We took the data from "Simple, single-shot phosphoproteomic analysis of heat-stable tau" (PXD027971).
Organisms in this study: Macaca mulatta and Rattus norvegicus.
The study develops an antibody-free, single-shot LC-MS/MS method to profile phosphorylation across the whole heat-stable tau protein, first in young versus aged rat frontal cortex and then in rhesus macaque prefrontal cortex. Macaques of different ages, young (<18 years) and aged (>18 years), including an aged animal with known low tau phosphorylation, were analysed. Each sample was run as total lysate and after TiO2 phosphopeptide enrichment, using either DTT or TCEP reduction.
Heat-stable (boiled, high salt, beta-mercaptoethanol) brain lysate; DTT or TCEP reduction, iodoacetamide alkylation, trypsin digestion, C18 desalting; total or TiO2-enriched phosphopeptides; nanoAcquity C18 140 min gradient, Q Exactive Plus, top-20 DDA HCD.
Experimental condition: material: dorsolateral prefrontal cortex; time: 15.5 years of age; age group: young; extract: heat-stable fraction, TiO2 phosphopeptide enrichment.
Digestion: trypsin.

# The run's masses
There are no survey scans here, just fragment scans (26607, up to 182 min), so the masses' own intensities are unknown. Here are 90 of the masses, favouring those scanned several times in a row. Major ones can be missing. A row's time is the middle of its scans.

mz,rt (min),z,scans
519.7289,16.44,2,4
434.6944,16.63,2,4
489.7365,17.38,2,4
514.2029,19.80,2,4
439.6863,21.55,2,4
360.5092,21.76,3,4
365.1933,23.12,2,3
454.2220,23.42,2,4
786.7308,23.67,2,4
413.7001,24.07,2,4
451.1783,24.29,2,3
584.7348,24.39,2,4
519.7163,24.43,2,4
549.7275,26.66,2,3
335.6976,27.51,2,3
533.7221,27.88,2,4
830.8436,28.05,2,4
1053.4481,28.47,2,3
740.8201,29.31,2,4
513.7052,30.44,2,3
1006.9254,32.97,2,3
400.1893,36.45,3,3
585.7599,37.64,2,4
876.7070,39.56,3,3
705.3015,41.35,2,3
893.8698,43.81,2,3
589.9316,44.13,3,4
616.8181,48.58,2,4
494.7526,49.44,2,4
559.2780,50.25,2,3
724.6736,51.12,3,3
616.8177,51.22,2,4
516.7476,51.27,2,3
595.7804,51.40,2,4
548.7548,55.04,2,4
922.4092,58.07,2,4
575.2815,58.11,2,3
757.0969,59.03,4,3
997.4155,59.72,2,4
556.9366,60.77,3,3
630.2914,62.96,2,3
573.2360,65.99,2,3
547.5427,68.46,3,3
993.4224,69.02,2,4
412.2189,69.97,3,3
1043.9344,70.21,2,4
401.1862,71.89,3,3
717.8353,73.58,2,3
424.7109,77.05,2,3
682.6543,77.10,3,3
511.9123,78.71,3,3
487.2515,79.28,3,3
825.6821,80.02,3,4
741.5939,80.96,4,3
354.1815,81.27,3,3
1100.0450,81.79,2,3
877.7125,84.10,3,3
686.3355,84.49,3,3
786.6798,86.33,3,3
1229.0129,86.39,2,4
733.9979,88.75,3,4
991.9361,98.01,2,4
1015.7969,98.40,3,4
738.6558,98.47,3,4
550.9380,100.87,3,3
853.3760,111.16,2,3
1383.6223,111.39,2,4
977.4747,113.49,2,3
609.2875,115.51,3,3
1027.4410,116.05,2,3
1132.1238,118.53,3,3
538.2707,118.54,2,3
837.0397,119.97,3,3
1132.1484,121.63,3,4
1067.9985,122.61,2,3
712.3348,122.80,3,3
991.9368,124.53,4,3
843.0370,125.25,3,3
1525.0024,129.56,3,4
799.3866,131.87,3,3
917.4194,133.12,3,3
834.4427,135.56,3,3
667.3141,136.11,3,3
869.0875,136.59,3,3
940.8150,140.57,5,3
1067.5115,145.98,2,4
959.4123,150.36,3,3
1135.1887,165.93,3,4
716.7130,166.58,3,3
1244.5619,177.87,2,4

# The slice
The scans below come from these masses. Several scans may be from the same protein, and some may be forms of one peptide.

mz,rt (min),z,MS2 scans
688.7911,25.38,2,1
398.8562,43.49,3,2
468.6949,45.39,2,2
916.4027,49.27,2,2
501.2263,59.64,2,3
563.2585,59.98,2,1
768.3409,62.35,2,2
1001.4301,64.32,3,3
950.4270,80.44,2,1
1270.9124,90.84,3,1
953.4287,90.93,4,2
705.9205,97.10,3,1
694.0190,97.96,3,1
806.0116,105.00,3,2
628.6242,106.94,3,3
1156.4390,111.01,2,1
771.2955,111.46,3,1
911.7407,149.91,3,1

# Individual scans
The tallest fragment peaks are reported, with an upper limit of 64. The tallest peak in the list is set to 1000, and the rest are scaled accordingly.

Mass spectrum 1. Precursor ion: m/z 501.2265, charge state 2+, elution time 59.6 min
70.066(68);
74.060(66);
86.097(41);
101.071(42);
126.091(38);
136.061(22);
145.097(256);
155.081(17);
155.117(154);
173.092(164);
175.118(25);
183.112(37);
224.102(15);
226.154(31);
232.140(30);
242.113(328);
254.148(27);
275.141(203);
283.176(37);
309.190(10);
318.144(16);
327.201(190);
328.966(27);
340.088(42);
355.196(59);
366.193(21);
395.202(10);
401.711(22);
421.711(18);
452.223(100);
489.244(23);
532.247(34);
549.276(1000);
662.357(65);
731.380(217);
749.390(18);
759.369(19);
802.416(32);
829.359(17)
Putative peptide: TAS[Phospho]LPGYGR 99%
From: Actin binding LIM protein 1 (ABLIM1, F6YH36)
Peak labels: 70.066 = imm P; 74.060 = a(1); 86.097 = imm L/I; 145.097 = a(2); 155.081 = b(2)-H2O; 173.092 = b(2); 175.118 = y(1); 232.140 = y(2); 242.113 = b(3)-H3PO4; 275.141 = y(5)^2; 318.144 = int(PGY); 340.088 = b(3); 355.196 = b(4)-H3PO4; 366.193 = y(7)-H3PO4^2; 395.202 = y(3); 401.711 = y(8)-H3PO4^2; 452.223 = y(4); 532.247 = y(5)-NH3; 549.276 = y(5); 662.357 = y(6); 731.380 = y(7)-H3PO4; 802.416 = y(8)-H3PO4; 829.359 = y(7)

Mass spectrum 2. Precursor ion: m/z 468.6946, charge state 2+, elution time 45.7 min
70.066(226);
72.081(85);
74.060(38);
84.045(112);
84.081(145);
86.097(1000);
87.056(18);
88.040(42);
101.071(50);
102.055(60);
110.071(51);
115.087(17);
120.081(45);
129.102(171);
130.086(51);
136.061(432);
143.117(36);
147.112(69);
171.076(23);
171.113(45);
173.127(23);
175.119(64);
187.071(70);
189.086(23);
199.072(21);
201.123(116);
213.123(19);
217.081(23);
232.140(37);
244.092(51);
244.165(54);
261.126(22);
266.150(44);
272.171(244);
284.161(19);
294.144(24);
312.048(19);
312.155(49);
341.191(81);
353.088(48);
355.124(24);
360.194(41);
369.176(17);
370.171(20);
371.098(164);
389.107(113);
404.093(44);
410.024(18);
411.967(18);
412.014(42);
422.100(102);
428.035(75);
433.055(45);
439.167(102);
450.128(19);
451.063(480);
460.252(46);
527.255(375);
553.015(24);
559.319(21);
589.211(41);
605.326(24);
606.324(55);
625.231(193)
Putative peptide: [Gln->pyro-Glu]-QSLGES[Phospho]PR 99%
From: Actin binding LIM protein 1 (ABLIM1, F6YH36)
Peak labels: 70.066 = imm P; 84.045 = a(1); 86.097 = imm L/I; 101.071 = imm Q; 102.055 = imm E; 143.117 = int(LG-CO); 171.076 = a(2); 171.113 = int(LG); 173.127 = int(SL-CO); 175.119 = y(1); 187.071 = int(GE); 199.072 = b(2); 201.123 = int(SL); 272.171 = y(2); 284.161 = a(3); 294.144 = b(3)-H2O; 312.155 = b(3); 341.191 = y(3)-H3PO4; 369.176 = b(4); 439.167 = y(3); 527.255 = y(5)-H3PO4; 625.231 = y(5)

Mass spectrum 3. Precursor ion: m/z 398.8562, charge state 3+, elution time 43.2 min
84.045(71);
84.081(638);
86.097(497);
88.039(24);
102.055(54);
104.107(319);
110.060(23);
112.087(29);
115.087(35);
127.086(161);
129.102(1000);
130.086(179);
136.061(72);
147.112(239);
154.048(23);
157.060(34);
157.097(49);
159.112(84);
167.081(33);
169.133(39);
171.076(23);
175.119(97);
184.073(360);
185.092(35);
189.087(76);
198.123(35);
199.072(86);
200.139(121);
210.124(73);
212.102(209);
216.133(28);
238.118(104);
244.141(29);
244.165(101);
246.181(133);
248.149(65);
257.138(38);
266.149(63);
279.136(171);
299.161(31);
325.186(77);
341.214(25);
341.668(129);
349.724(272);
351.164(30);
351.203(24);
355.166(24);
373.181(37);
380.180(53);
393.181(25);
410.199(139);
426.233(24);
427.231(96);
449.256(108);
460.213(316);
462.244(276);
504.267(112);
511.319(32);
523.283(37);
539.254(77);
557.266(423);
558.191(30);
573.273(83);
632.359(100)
Putative peptide: SKPNLPSES[Phospho]R 80%; or SKPNLPS[Phospho]ESR 20%
From: Serine and arginine rich splicing factor 4 (SRSF4, A0A1D5RAN2)
Peak labels (best match): 84.045 = imm E-H2O; 84.081 = imm K-NH3; 86.097 = imm L/I; 102.055 = imm E; 112.087 = imm R-NH3; 157.097 = b(3)^2; 175.119 = y(1); 198.123 = b(2)-H2O; 216.133 = b(2); 244.141 = y(2)-H3PO4; 279.136 = y(5)-H3PO4^2; 325.186 = int(PNL); 373.181 = y(3)-H3PO4; 393.181 = p-NH3^3; 410.199 = b(4)-NH3; 427.231 = b(4); 460.213 = y(4)-H3PO4; 523.283 = b(5)-NH3; 557.266 = y(5)-H3PO4; 558.191 = y(4)

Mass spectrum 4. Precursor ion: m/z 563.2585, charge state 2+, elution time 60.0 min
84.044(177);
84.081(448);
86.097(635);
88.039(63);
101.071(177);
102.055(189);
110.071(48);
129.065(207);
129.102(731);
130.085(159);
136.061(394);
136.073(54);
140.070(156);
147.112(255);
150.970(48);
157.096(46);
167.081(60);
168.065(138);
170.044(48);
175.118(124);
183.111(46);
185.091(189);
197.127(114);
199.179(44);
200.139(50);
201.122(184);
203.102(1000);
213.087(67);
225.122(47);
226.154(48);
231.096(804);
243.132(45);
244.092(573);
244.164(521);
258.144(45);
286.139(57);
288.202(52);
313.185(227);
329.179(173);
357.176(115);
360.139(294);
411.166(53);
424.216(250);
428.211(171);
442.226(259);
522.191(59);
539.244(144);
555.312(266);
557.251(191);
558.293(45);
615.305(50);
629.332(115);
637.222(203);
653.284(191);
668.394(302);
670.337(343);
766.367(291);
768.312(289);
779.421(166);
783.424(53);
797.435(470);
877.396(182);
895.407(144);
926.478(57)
Putative peptide: TEELIES[Phospho]PK 99%
From: Protein SCAF11 (SRSF2IP, H9G1R3)
Peak labels: 84.044 = imm E-H2O; 84.081 = imm K-NH3; 86.097 = imm L/I; 102.055 = imm E; 129.102 = y(1)-H2O; 130.085 = y(1)-NH3; 147.112 = y(1); 203.102 = a(2); 213.087 = b(2)-H2O; 225.122 = int(EL-H2O); 226.154 = y(2)-H2O; 231.096 = b(2); 243.132 = int(EL); 244.164 = y(2); 313.185 = y(3)-H3PO4; 360.139 = b(3); 411.166 = y(3); 442.226 = y(4)-H3PO4; 522.191 = y(4)-H2O; 555.312 = y(5)-H3PO4; 653.284 = y(5); 668.394 = y(6)-H3PO4; 766.367 = y(6); 797.435 = y(7)-H3PO4; 877.396 = y(7)-H2O; 895.407 = y(7); 926.478 = y(8)-H3PO4

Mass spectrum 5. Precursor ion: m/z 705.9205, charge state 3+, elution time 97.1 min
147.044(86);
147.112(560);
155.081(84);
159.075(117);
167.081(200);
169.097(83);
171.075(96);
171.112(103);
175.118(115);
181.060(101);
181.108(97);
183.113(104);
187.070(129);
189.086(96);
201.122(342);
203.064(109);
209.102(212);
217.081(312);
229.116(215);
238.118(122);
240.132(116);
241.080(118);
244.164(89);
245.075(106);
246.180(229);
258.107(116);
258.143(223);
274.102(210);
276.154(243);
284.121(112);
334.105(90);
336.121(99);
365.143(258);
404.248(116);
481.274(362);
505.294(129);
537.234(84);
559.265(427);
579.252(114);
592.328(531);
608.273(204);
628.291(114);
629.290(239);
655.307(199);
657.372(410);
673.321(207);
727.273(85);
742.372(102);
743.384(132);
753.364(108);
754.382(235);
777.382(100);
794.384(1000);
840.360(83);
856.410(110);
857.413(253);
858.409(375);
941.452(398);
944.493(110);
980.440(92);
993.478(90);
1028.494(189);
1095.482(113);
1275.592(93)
Putative peptide: not identified

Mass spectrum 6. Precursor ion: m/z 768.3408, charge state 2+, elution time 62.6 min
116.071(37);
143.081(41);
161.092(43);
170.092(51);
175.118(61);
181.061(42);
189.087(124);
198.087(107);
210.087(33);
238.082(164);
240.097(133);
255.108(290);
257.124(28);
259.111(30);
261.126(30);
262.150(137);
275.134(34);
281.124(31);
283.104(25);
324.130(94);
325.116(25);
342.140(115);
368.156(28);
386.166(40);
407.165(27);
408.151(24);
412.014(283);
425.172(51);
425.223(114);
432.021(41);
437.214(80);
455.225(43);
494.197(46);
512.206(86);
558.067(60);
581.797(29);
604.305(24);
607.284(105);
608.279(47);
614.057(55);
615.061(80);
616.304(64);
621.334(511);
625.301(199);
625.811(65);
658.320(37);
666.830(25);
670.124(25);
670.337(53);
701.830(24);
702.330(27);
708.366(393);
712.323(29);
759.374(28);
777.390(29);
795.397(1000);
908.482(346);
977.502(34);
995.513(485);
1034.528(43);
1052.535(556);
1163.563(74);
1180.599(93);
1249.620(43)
Putative peptide: STS[Phospho]QGSISSPVYSR 99%
From: Actin binding LIM protein 1 (ABLIM1, F6YH36)
Peak labels: 161.092 = a(2); 175.118 = y(1); 189.087 = b(2); 262.150 = y(2); 386.166 = b(4)-H3PO4; 581.797 = y(11)-H2O^2; 604.305 = y(5)-NH3; 621.334 = y(5); 708.366 = y(6); 777.390 = y(7)-H2O; 795.397 = y(7); 908.482 = y(8); 977.502 = y(9)-H2O; 995.513 = y(9); 1034.528 = y(10)-H2O; 1052.535 = y(10); 1163.563 = y(11)-NH3; 1180.599 = y(11); 1249.620 = y(12)-H3PO4

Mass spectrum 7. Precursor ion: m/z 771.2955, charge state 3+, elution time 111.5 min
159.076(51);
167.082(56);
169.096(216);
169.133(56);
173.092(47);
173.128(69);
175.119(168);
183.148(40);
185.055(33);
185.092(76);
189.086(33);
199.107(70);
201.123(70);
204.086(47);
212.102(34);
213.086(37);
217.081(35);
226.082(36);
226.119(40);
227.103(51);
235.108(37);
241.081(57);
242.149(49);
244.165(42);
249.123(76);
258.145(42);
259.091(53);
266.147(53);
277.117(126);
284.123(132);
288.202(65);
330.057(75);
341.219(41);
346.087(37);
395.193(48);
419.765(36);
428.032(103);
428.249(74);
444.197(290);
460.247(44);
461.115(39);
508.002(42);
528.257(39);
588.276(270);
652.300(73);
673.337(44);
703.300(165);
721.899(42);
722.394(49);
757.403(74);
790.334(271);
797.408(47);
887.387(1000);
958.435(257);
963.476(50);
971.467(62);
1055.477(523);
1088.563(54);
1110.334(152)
Putative peptide: FEEEDDDDDFPAPSDSYYR 99%
From: Synaptic vesicle glycoprotein 2A (SV2A, G7MGF6)
Peak labels: 167.082 = int(PS-H2O); 169.096 = int(PA); 175.119 = y(1); 185.092 = int(PS); 241.081 = int(EE-H2O); 249.123 = a(2); 259.091 = int(EE); 266.147 = int(PAP); 277.117 = b(2); 346.087 = int(DDD); 444.197 = y(7)^2; 461.115 = int(DDDD); 588.276 = y(4); 703.300 = y(5); 790.334 = y(6); 887.387 = y(7); 1055.477 = y(9); 1110.334 = b(9)

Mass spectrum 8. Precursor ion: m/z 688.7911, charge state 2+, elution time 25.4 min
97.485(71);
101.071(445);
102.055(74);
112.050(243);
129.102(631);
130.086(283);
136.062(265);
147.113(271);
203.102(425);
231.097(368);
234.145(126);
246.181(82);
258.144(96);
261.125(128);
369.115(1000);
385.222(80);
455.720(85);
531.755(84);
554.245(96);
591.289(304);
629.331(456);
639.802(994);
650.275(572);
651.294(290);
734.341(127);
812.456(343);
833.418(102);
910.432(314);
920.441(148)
Putative peptide: no peptide assigned

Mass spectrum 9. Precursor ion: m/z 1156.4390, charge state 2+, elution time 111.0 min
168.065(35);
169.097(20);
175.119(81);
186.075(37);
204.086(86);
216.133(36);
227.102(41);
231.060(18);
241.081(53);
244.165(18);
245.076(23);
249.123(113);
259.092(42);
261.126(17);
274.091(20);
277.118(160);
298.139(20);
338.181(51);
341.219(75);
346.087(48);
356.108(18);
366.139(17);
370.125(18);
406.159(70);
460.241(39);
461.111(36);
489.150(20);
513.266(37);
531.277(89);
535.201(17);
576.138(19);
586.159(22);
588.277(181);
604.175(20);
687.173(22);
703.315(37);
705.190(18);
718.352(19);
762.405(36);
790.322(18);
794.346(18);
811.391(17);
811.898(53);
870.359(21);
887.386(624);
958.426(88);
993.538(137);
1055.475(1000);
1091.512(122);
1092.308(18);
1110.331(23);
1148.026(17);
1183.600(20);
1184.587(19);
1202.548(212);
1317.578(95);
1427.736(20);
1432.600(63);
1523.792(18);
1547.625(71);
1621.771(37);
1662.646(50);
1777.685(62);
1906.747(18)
The same neutral mass as scan 7, in a different charge state and at about the same time. Recurring here: that scan's b(2), b(9), y(1), y(4), y(7) and y(9).
Putative peptide: FEEEDDDDDFPAPSDSYYR 99%
From: Synaptic vesicle glycoprotein 2A (SV2A, G7MGF6)
Peak labels: 169.097 = int(PA); 175.119 = y(1); 231.060 = int(DD); 241.081 = int(EE-H2O); 245.076 = int(ED); 249.123 = a(2); 259.092 = int(EE); 277.118 = b(2); 338.181 = y(2); 346.087 = int(DDD); 406.159 = b(3); 461.111 = int(DDDD); 535.201 = b(4); 588.277 = y(4); 870.359 = y(7)-NH3; 887.386 = y(7); 958.426 = y(8); 1055.475 = y(9); 1110.331 = b(9); 1202.548 = y(10); 1317.578 = y(11); 1432.600 = y(12); 1547.625 = y(13); 1662.646 = y(14); 1777.685 = y(15)

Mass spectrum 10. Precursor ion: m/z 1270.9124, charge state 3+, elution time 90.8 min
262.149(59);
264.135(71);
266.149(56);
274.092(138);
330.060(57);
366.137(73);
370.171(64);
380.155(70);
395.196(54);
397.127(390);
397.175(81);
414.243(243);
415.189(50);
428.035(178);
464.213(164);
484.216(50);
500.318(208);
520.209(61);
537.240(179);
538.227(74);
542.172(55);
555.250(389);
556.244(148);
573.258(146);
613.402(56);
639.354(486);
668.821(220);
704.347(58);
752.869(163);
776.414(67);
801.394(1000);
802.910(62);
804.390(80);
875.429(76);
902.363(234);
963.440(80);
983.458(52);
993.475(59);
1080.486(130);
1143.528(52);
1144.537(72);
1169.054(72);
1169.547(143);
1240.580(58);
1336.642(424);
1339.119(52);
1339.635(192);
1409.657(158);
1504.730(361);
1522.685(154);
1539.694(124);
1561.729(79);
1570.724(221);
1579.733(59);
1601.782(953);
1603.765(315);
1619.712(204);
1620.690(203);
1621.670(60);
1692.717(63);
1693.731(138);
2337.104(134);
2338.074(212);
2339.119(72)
Putative peptide: AGQGTSAPPEAS[Phospho]PTAAPESSTSFPPAPTSGMSHPQPAAR 85%
From: UV excision repair protein RAD23 (RAD23A, G7NLC4)
Peak labels: 266.149 = int(APP); 397.175 = b(5)-H2O; 414.243 = y(4); 415.189 = b(5); 484.216 = b(6)-H2O; 555.250 = b(7)-H2O; 556.244 = b(7)-NH3; 573.258 = b(7); 639.354 = y(6); 668.821 = y(13)^2; 704.347 = y(14)^2; 752.869 = y(15)^2; 776.414 = y(7); 801.394 = y(16)^2; 1169.054 = y(23)^2; 1169.547 = y(23)^2+i; 1336.642 = y(13); 1339.119 = y(27)^2; 1504.730 = y(15); 1522.685 = y(30)^2; 1570.724 = y(32)-H3PO4^2; 1601.782 = y(16); 1619.712 = y(32)^2; 2337.104 = y(23)

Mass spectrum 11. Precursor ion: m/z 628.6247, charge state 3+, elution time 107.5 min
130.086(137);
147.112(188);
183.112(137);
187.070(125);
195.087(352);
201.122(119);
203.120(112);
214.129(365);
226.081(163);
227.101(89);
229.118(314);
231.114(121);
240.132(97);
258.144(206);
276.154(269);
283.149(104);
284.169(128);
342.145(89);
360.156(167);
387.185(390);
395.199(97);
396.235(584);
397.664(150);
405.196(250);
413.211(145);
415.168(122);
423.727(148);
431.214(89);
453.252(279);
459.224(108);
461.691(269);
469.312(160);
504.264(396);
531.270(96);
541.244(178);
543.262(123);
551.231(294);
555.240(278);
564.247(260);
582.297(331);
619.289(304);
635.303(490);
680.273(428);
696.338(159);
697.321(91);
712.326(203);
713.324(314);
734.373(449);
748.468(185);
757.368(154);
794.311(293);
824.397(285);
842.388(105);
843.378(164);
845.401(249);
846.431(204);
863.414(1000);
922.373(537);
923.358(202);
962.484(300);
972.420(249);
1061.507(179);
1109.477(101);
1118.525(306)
Putative peptide: RGS[Phospho]IGENQVEVMVEEK 99%
From: Caldesmon 1 (CALD1, F7H4L5)
Peak labels: 130.086 = y(1)-NH3; 147.112 = y(1); 187.070 = int(GE); 201.122 = int(VE-CO); 203.120 = int(VM-CO); 214.129 = b(2); 229.118 = int(VE); 231.114 = int(VM); 258.144 = y(2)-H2O; 276.154 = y(2); 283.149 = b(3)-H3PO4; 342.145 = int(EVM-H2O); 360.156 = int(EVM); 387.185 = y(3)-H2O; 396.235 = b(4)-H3PO4; 397.664 = b(7)^2; 405.196 = y(3); 453.252 = b(5)-H3PO4; 459.224 = int(VEVM); 461.691 = b(8)^2; 504.264 = y(4); 551.231 = b(5); 582.297 = b(6)-H3PO4; 635.303 = y(5); 680.273 = b(6); 696.338 = b(7)-H3PO4; 734.373 = y(6); 794.311 = b(7); 824.397 = b(8)-H3PO4; 845.401 = y(7)-H2O; 863.414 = y(7); 922.373 = b(8); 962.484 = y(8)

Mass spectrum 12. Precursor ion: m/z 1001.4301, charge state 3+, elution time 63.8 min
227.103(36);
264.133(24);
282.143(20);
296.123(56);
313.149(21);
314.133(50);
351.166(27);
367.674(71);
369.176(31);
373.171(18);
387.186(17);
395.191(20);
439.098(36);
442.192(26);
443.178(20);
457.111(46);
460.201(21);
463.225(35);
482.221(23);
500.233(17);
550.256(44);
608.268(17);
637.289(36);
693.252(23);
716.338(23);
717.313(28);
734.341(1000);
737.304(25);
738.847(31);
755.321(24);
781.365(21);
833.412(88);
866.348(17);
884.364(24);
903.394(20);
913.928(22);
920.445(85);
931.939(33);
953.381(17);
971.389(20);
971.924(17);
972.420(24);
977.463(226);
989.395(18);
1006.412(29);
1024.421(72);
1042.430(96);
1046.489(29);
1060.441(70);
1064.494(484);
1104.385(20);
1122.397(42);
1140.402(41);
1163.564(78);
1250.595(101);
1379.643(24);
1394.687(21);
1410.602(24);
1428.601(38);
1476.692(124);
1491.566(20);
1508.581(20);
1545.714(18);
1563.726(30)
Putative peptide: EDKSPS[Phospho]EESAPTTSPESVSGSVPSSGSSGR 60%; or EDKSPSEES[Phospho]APTTSPESVSGSVPSSGSSGR 10%; or EDKS[Phospho]PSEESAPTTSPESVSGSVPSSGSSGR 10%; or EDKSPSEESAPTTS[Phospho]PESVSGSVPSSGSSGR 5%
From: UV excision repair protein RAD23 (RAD23A, G7NLC4)
Peak labels (best match): 227.103 = int(PE); 296.123 = int(SPE-H2O); 314.133 = int(SPE); 367.674 = y(8)^2; 373.171 = b(3); 387.186 = int(PTTS); 442.192 = b(4)-H2O; 443.178 = b(4)-NH3; 460.201 = b(4); 463.225 = y(5); 500.233 = int(PESVS); 550.256 = y(6); 637.289 = y(7); 716.338 = y(8)-H2O; 717.313 = y(8)-NH3; 734.341 = y(8); 738.847 = y(16)^2; 755.321 = b(7)-H3PO4; 833.412 = y(9); 884.364 = b(8)-H3PO4; 920.445 = y(10); 931.939 = y(20)^2; 971.389 = b(9)-H3PO4; 977.463 = y(11); 1042.430 = b(10)-H3PO4; 1046.489 = y(12)-H2O; 1064.494 = y(12); 1122.397 = b(10)-H2O; 1140.402 = b(10); 1163.564 = y(13); 1250.595 = y(14); 1379.643 = y(15); 1428.601 = b(14)-H3PO4; 1476.692 = y(16); 1508.581 = b(14)-H2O; 1545.714 = y(17)-H2O; 1563.726 = y(17)

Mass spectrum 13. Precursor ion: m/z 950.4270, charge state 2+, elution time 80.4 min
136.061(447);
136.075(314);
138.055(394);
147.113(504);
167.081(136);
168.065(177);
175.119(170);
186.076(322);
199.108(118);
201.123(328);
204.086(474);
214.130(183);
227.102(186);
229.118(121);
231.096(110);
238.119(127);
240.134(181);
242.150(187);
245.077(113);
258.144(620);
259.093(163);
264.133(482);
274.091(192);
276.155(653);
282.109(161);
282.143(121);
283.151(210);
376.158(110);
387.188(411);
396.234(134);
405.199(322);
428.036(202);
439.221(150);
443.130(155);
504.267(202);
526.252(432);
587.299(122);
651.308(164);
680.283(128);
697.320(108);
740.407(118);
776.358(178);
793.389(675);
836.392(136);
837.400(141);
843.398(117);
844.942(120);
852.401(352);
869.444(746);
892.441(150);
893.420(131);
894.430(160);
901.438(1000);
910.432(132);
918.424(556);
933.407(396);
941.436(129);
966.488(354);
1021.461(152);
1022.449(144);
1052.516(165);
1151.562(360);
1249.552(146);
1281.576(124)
Against scan 11, this peptide measures about 15.99 Da heavier. The peaks in common include scan 11's b(2), b(6), y(1), y(2), y(3) and y(4).
Putative peptide: RGS[Phospho]IGENQVEVM[Oxidation]VEEK 99%
From: Caldesmon 1 (CALD1, F7H4L5)
Peak labels: 147.113 = y(1); 214.130 = b(2); 258.144 = y(2)-H2O; 276.155 = y(2); 283.151 = b(3)-H3PO4; 387.188 = y(3)-H2O; 396.234 = b(4)-H3PO4; 405.199 = y(3); 504.267 = y(4); 651.308 = y(5); 680.283 = b(6); 901.438 = p-H3PO4^2; 941.436 = p-H2O^2; 1021.461 = b(9); 1052.516 = b(10)-H3PO4; 1249.552 = b(11)

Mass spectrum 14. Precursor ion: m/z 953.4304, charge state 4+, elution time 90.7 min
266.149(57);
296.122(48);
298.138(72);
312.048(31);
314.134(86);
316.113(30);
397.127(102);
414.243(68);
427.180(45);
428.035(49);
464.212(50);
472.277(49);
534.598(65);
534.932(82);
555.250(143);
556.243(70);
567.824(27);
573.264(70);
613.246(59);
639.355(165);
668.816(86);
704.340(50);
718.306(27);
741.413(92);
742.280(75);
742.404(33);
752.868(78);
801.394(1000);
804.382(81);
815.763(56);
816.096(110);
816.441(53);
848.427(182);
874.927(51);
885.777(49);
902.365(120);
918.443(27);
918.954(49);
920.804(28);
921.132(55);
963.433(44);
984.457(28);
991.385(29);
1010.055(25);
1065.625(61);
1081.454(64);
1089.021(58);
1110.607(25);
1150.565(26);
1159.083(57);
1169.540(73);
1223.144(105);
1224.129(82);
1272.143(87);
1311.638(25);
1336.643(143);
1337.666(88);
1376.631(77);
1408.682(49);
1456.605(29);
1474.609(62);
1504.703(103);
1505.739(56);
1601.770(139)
The same neutral mass as scan 10, in a different charge state and at about the same time. Shared peaks include that scan's y(4), y(6), y(13), y(13)^2, y(14)^2, y(15)^2, y(16) and y(16)^2.
Putative peptide: AGQGTSAPPEAS[Phospho]PTAAPESSTSFPPAPTSGMSHPQPAAR 80%; or AGQGTSAPPEASPT[Phospho]AAPESSTSFPPAPTSGMSHPQPAAR 10%
From: UV excision repair protein RAD23 (RAD23A, G7NLC4)
Peak labels (best match): 266.149 = int(APP); 296.122 = int(PES-H2O); 298.138 = int(PEA); 314.134 = int(PES); 414.243 = y(4); 534.598 = y(16)^3; 534.932 = y(16)^3+i; 555.250 = b(7)-H2O; 573.264 = b(7); 639.355 = y(6); 668.816 = y(13)^2; 704.340 = y(14)^2; 752.868 = y(15)^2; 801.394 = y(16)^2; 874.927 = y(17)^2; 918.443 = y(18)^2; 1336.643 = y(13); 1376.631 = b(16)-H3PO4; 1456.605 = b(16)-H2O; 1474.609 = b(16); 1601.770 = y(16)

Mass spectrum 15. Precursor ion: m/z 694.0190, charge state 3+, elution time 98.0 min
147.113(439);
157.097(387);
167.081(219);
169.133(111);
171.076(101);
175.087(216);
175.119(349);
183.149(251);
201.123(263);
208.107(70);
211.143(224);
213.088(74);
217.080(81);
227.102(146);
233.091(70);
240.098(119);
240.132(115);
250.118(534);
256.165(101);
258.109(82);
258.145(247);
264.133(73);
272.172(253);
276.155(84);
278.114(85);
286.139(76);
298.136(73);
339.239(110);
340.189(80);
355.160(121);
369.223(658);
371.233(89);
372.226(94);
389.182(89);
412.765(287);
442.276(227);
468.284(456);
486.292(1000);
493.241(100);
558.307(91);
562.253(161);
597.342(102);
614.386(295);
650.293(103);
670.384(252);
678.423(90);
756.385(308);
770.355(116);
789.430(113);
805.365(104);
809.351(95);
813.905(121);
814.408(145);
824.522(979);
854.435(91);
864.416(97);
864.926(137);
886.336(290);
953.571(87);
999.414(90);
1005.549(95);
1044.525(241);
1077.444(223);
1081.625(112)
Putative peptide: NYKSS[Phospho]PEIQEPIKPLEK 95%
From: RAB11 binding and LisH domain, coiled-coil and HEAT repeat containing (RELCH, F6WEL3)
Peak labels: 147.113 = y(1); 183.149 = int(PI-CO); 211.143 = int(PI); 227.102 = int(PE); 240.098 = int(QE-H2O); 250.118 = a(2); 258.109 = int(QE); 258.145 = y(2)-H2O; 276.155 = y(2); 278.114 = b(2); 339.239 = int(PIK); 340.189 = int(PEI); 355.160 = int(QEP); 371.233 = y(3)-H2O; 389.182 = b(3)-NH3; 412.765 = y(7)^2; 468.284 = y(4)-H2O; 486.292 = y(4); 493.241 = b(4); 614.386 = y(5); 678.423 = int(PIKPLE); 824.522 = y(7); 886.336 = b(7); 953.571 = y(8); 999.414 = b(8); 1081.625 = y(9)

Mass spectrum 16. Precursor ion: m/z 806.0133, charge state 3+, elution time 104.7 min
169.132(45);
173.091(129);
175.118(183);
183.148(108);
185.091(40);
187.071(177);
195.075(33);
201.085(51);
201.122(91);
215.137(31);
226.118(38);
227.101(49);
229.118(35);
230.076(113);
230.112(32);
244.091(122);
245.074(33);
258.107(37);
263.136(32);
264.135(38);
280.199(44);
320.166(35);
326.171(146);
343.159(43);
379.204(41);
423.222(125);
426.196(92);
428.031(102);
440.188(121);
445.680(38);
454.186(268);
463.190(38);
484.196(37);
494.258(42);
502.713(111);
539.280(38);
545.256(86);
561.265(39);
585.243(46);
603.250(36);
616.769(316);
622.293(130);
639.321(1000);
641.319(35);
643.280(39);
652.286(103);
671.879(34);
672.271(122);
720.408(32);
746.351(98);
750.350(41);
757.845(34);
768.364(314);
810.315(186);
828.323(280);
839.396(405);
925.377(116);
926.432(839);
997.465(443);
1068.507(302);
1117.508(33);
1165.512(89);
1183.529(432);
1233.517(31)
Putative peptide: unidentified

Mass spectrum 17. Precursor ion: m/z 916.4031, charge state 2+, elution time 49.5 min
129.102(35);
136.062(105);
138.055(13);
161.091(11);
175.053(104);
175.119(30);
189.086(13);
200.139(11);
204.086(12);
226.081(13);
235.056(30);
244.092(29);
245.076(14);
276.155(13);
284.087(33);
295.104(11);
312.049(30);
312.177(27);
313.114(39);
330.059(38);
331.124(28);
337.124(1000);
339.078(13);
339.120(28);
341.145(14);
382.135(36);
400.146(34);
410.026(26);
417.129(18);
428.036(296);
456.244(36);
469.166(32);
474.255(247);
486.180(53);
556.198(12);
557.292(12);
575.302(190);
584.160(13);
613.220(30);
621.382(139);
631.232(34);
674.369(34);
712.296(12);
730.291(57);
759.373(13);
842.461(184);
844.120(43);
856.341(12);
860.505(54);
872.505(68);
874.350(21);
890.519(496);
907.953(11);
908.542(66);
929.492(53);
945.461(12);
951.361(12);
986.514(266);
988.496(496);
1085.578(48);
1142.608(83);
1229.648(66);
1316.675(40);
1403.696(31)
Putative peptide: S[Phospho]SSSSSSGVGSPAVTPTEK 35%; or SSSS[Phospho]SSSGVGSPAVTPTEK 25%; or SSS[Phospho]SSSSGVGSPAVTPTEK 20%; or SS[Phospho]SSSSSGVGSPAVTPTEK 15%
From: SLIT-ROBO Rho GTPase activating protein 3 (SRGAP3, F7HDV0)
Peak labels (best match): 129.102 = y(1)-H2O; 244.092 = b(3)-H3PO4; 276.155 = y(2); 331.124 = b(4)-H3PO4; 456.244 = y(4)-H2O; 474.255 = y(4); 557.292 = y(5)-H2O; 575.302 = y(5); 674.369 = y(6); 842.461 = y(8); 929.492 = y(9); 986.514 = y(10); 1085.578 = y(11); 1142.608 = y(12); 1229.648 = y(13); 1316.675 = y(14); 1403.696 = y(15)

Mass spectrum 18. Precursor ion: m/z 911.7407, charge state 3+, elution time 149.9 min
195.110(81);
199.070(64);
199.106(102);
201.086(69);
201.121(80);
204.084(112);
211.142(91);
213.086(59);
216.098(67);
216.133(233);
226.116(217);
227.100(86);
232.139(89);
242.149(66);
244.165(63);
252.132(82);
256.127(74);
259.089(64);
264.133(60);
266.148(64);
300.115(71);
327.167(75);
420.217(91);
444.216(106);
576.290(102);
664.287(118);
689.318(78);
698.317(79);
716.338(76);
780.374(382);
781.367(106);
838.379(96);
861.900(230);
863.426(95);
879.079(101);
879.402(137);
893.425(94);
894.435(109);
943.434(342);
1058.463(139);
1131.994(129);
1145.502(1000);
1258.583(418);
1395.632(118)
Putative peptide: ASSKNDLQS[Phospho]PTEHISDYGFGGVMGR 60%; or AS[Phospho]SKNDLQSPTEHISDYGFGGVMGR 15%; or ASS[Phospho]KNDLQSPTEHISDYGFGGVMGR 15%
From: SLIT-ROBO Rho GTPase activating protein 3 (SRGAP3, F7HDV0)
Peak labels (best match): 199.106 = int(PT); 201.121 = int(IS); 216.133 = int(SK); 232.139 = y(2); 242.149 = int(LQ); 576.290 = y(6); 689.318 = b(13)-H3PO4^2; 698.317 = y(13)^2; 780.374 = y(8); 838.379 = b(15)^2; 861.900 = y(16)^2; 879.079 = p-H3PO4^3; 943.434 = y(9); 1058.463 = y(10); 1145.502 = y(11); 1258.583 = y(12); 1395.632 = y(13)

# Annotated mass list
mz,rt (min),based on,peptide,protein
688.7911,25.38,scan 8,unlabelled,-
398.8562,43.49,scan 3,SKPNLPSES[Phospho]R (site uncertain),SRSF4
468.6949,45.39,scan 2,[Gln->pyro-Glu]-QSLGES[Phospho]PR,ABLIM1
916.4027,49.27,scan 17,S[Phospho]SSSSSSGVGSPAVTPTEK (site uncertain),SRGAP3
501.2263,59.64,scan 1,TAS[Phospho]LPGYGR,ABLIM1
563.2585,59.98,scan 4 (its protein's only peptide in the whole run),TEELIES[Phospho]PK,SRSF2IP (rests on one peptide)
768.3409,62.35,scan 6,STS[Phospho]QGSISSPVYSR,ABLIM1
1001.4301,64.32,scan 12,EDKSPS[Phospho]EESAPTTSPESVSGSVPSSGSSGR (site uncertain),RAD23A
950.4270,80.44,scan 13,RGS[Phospho]IGENQVEVM[Oxidation]VEEK,CALD1
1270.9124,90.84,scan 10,AGQGTSAPPEAS[Phospho]PTAAPESSTSFPPAPTSGMSHPQPAAR,RAD23A
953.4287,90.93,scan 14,AGQGTSAPPEAS[Phospho]PTAAPESSTSFPPAPTSGMSHPQPAAR (site uncertain),RAD23A
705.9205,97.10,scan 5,unlabelled,-
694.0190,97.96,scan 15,NYKSS[Phospho]PEIQEPIKPLEK,RELCH
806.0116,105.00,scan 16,unlabelled,-
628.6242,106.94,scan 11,RGS[Phospho]IGENQVEVMVEEK,CALD1
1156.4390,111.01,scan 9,FEEEDDDDDFPAPSDSYYR,SV2A
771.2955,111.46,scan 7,FEEEDDDDDFPAPSDSYYR,SV2A
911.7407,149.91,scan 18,ASSKNDLQS[Phospho]PTEHISDYGFGGVMGR (site uncertain),SRGAP3

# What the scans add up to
- Scans 1, 2 and 6: 3 peptides of Actin binding LIM protein 1 (ABLIM1, F6YH36). These scans cover residues 421-428, 450-463 and 653-661 of its 778 residues.
- Scans 10, 12 and 14: 2 peptides of UV excision repair protein RAD23 (RAD23A, G7NLC4). These scans cover residues 81-149 of its 363 residues.
- Scans 17 and 18: 2 peptides of SLIT-ROBO Rho GTPase activating protein 3 (SRGAP3, F7HDV0). These scans cover residues 834-858 and 1073-1091 of its 1104 residues.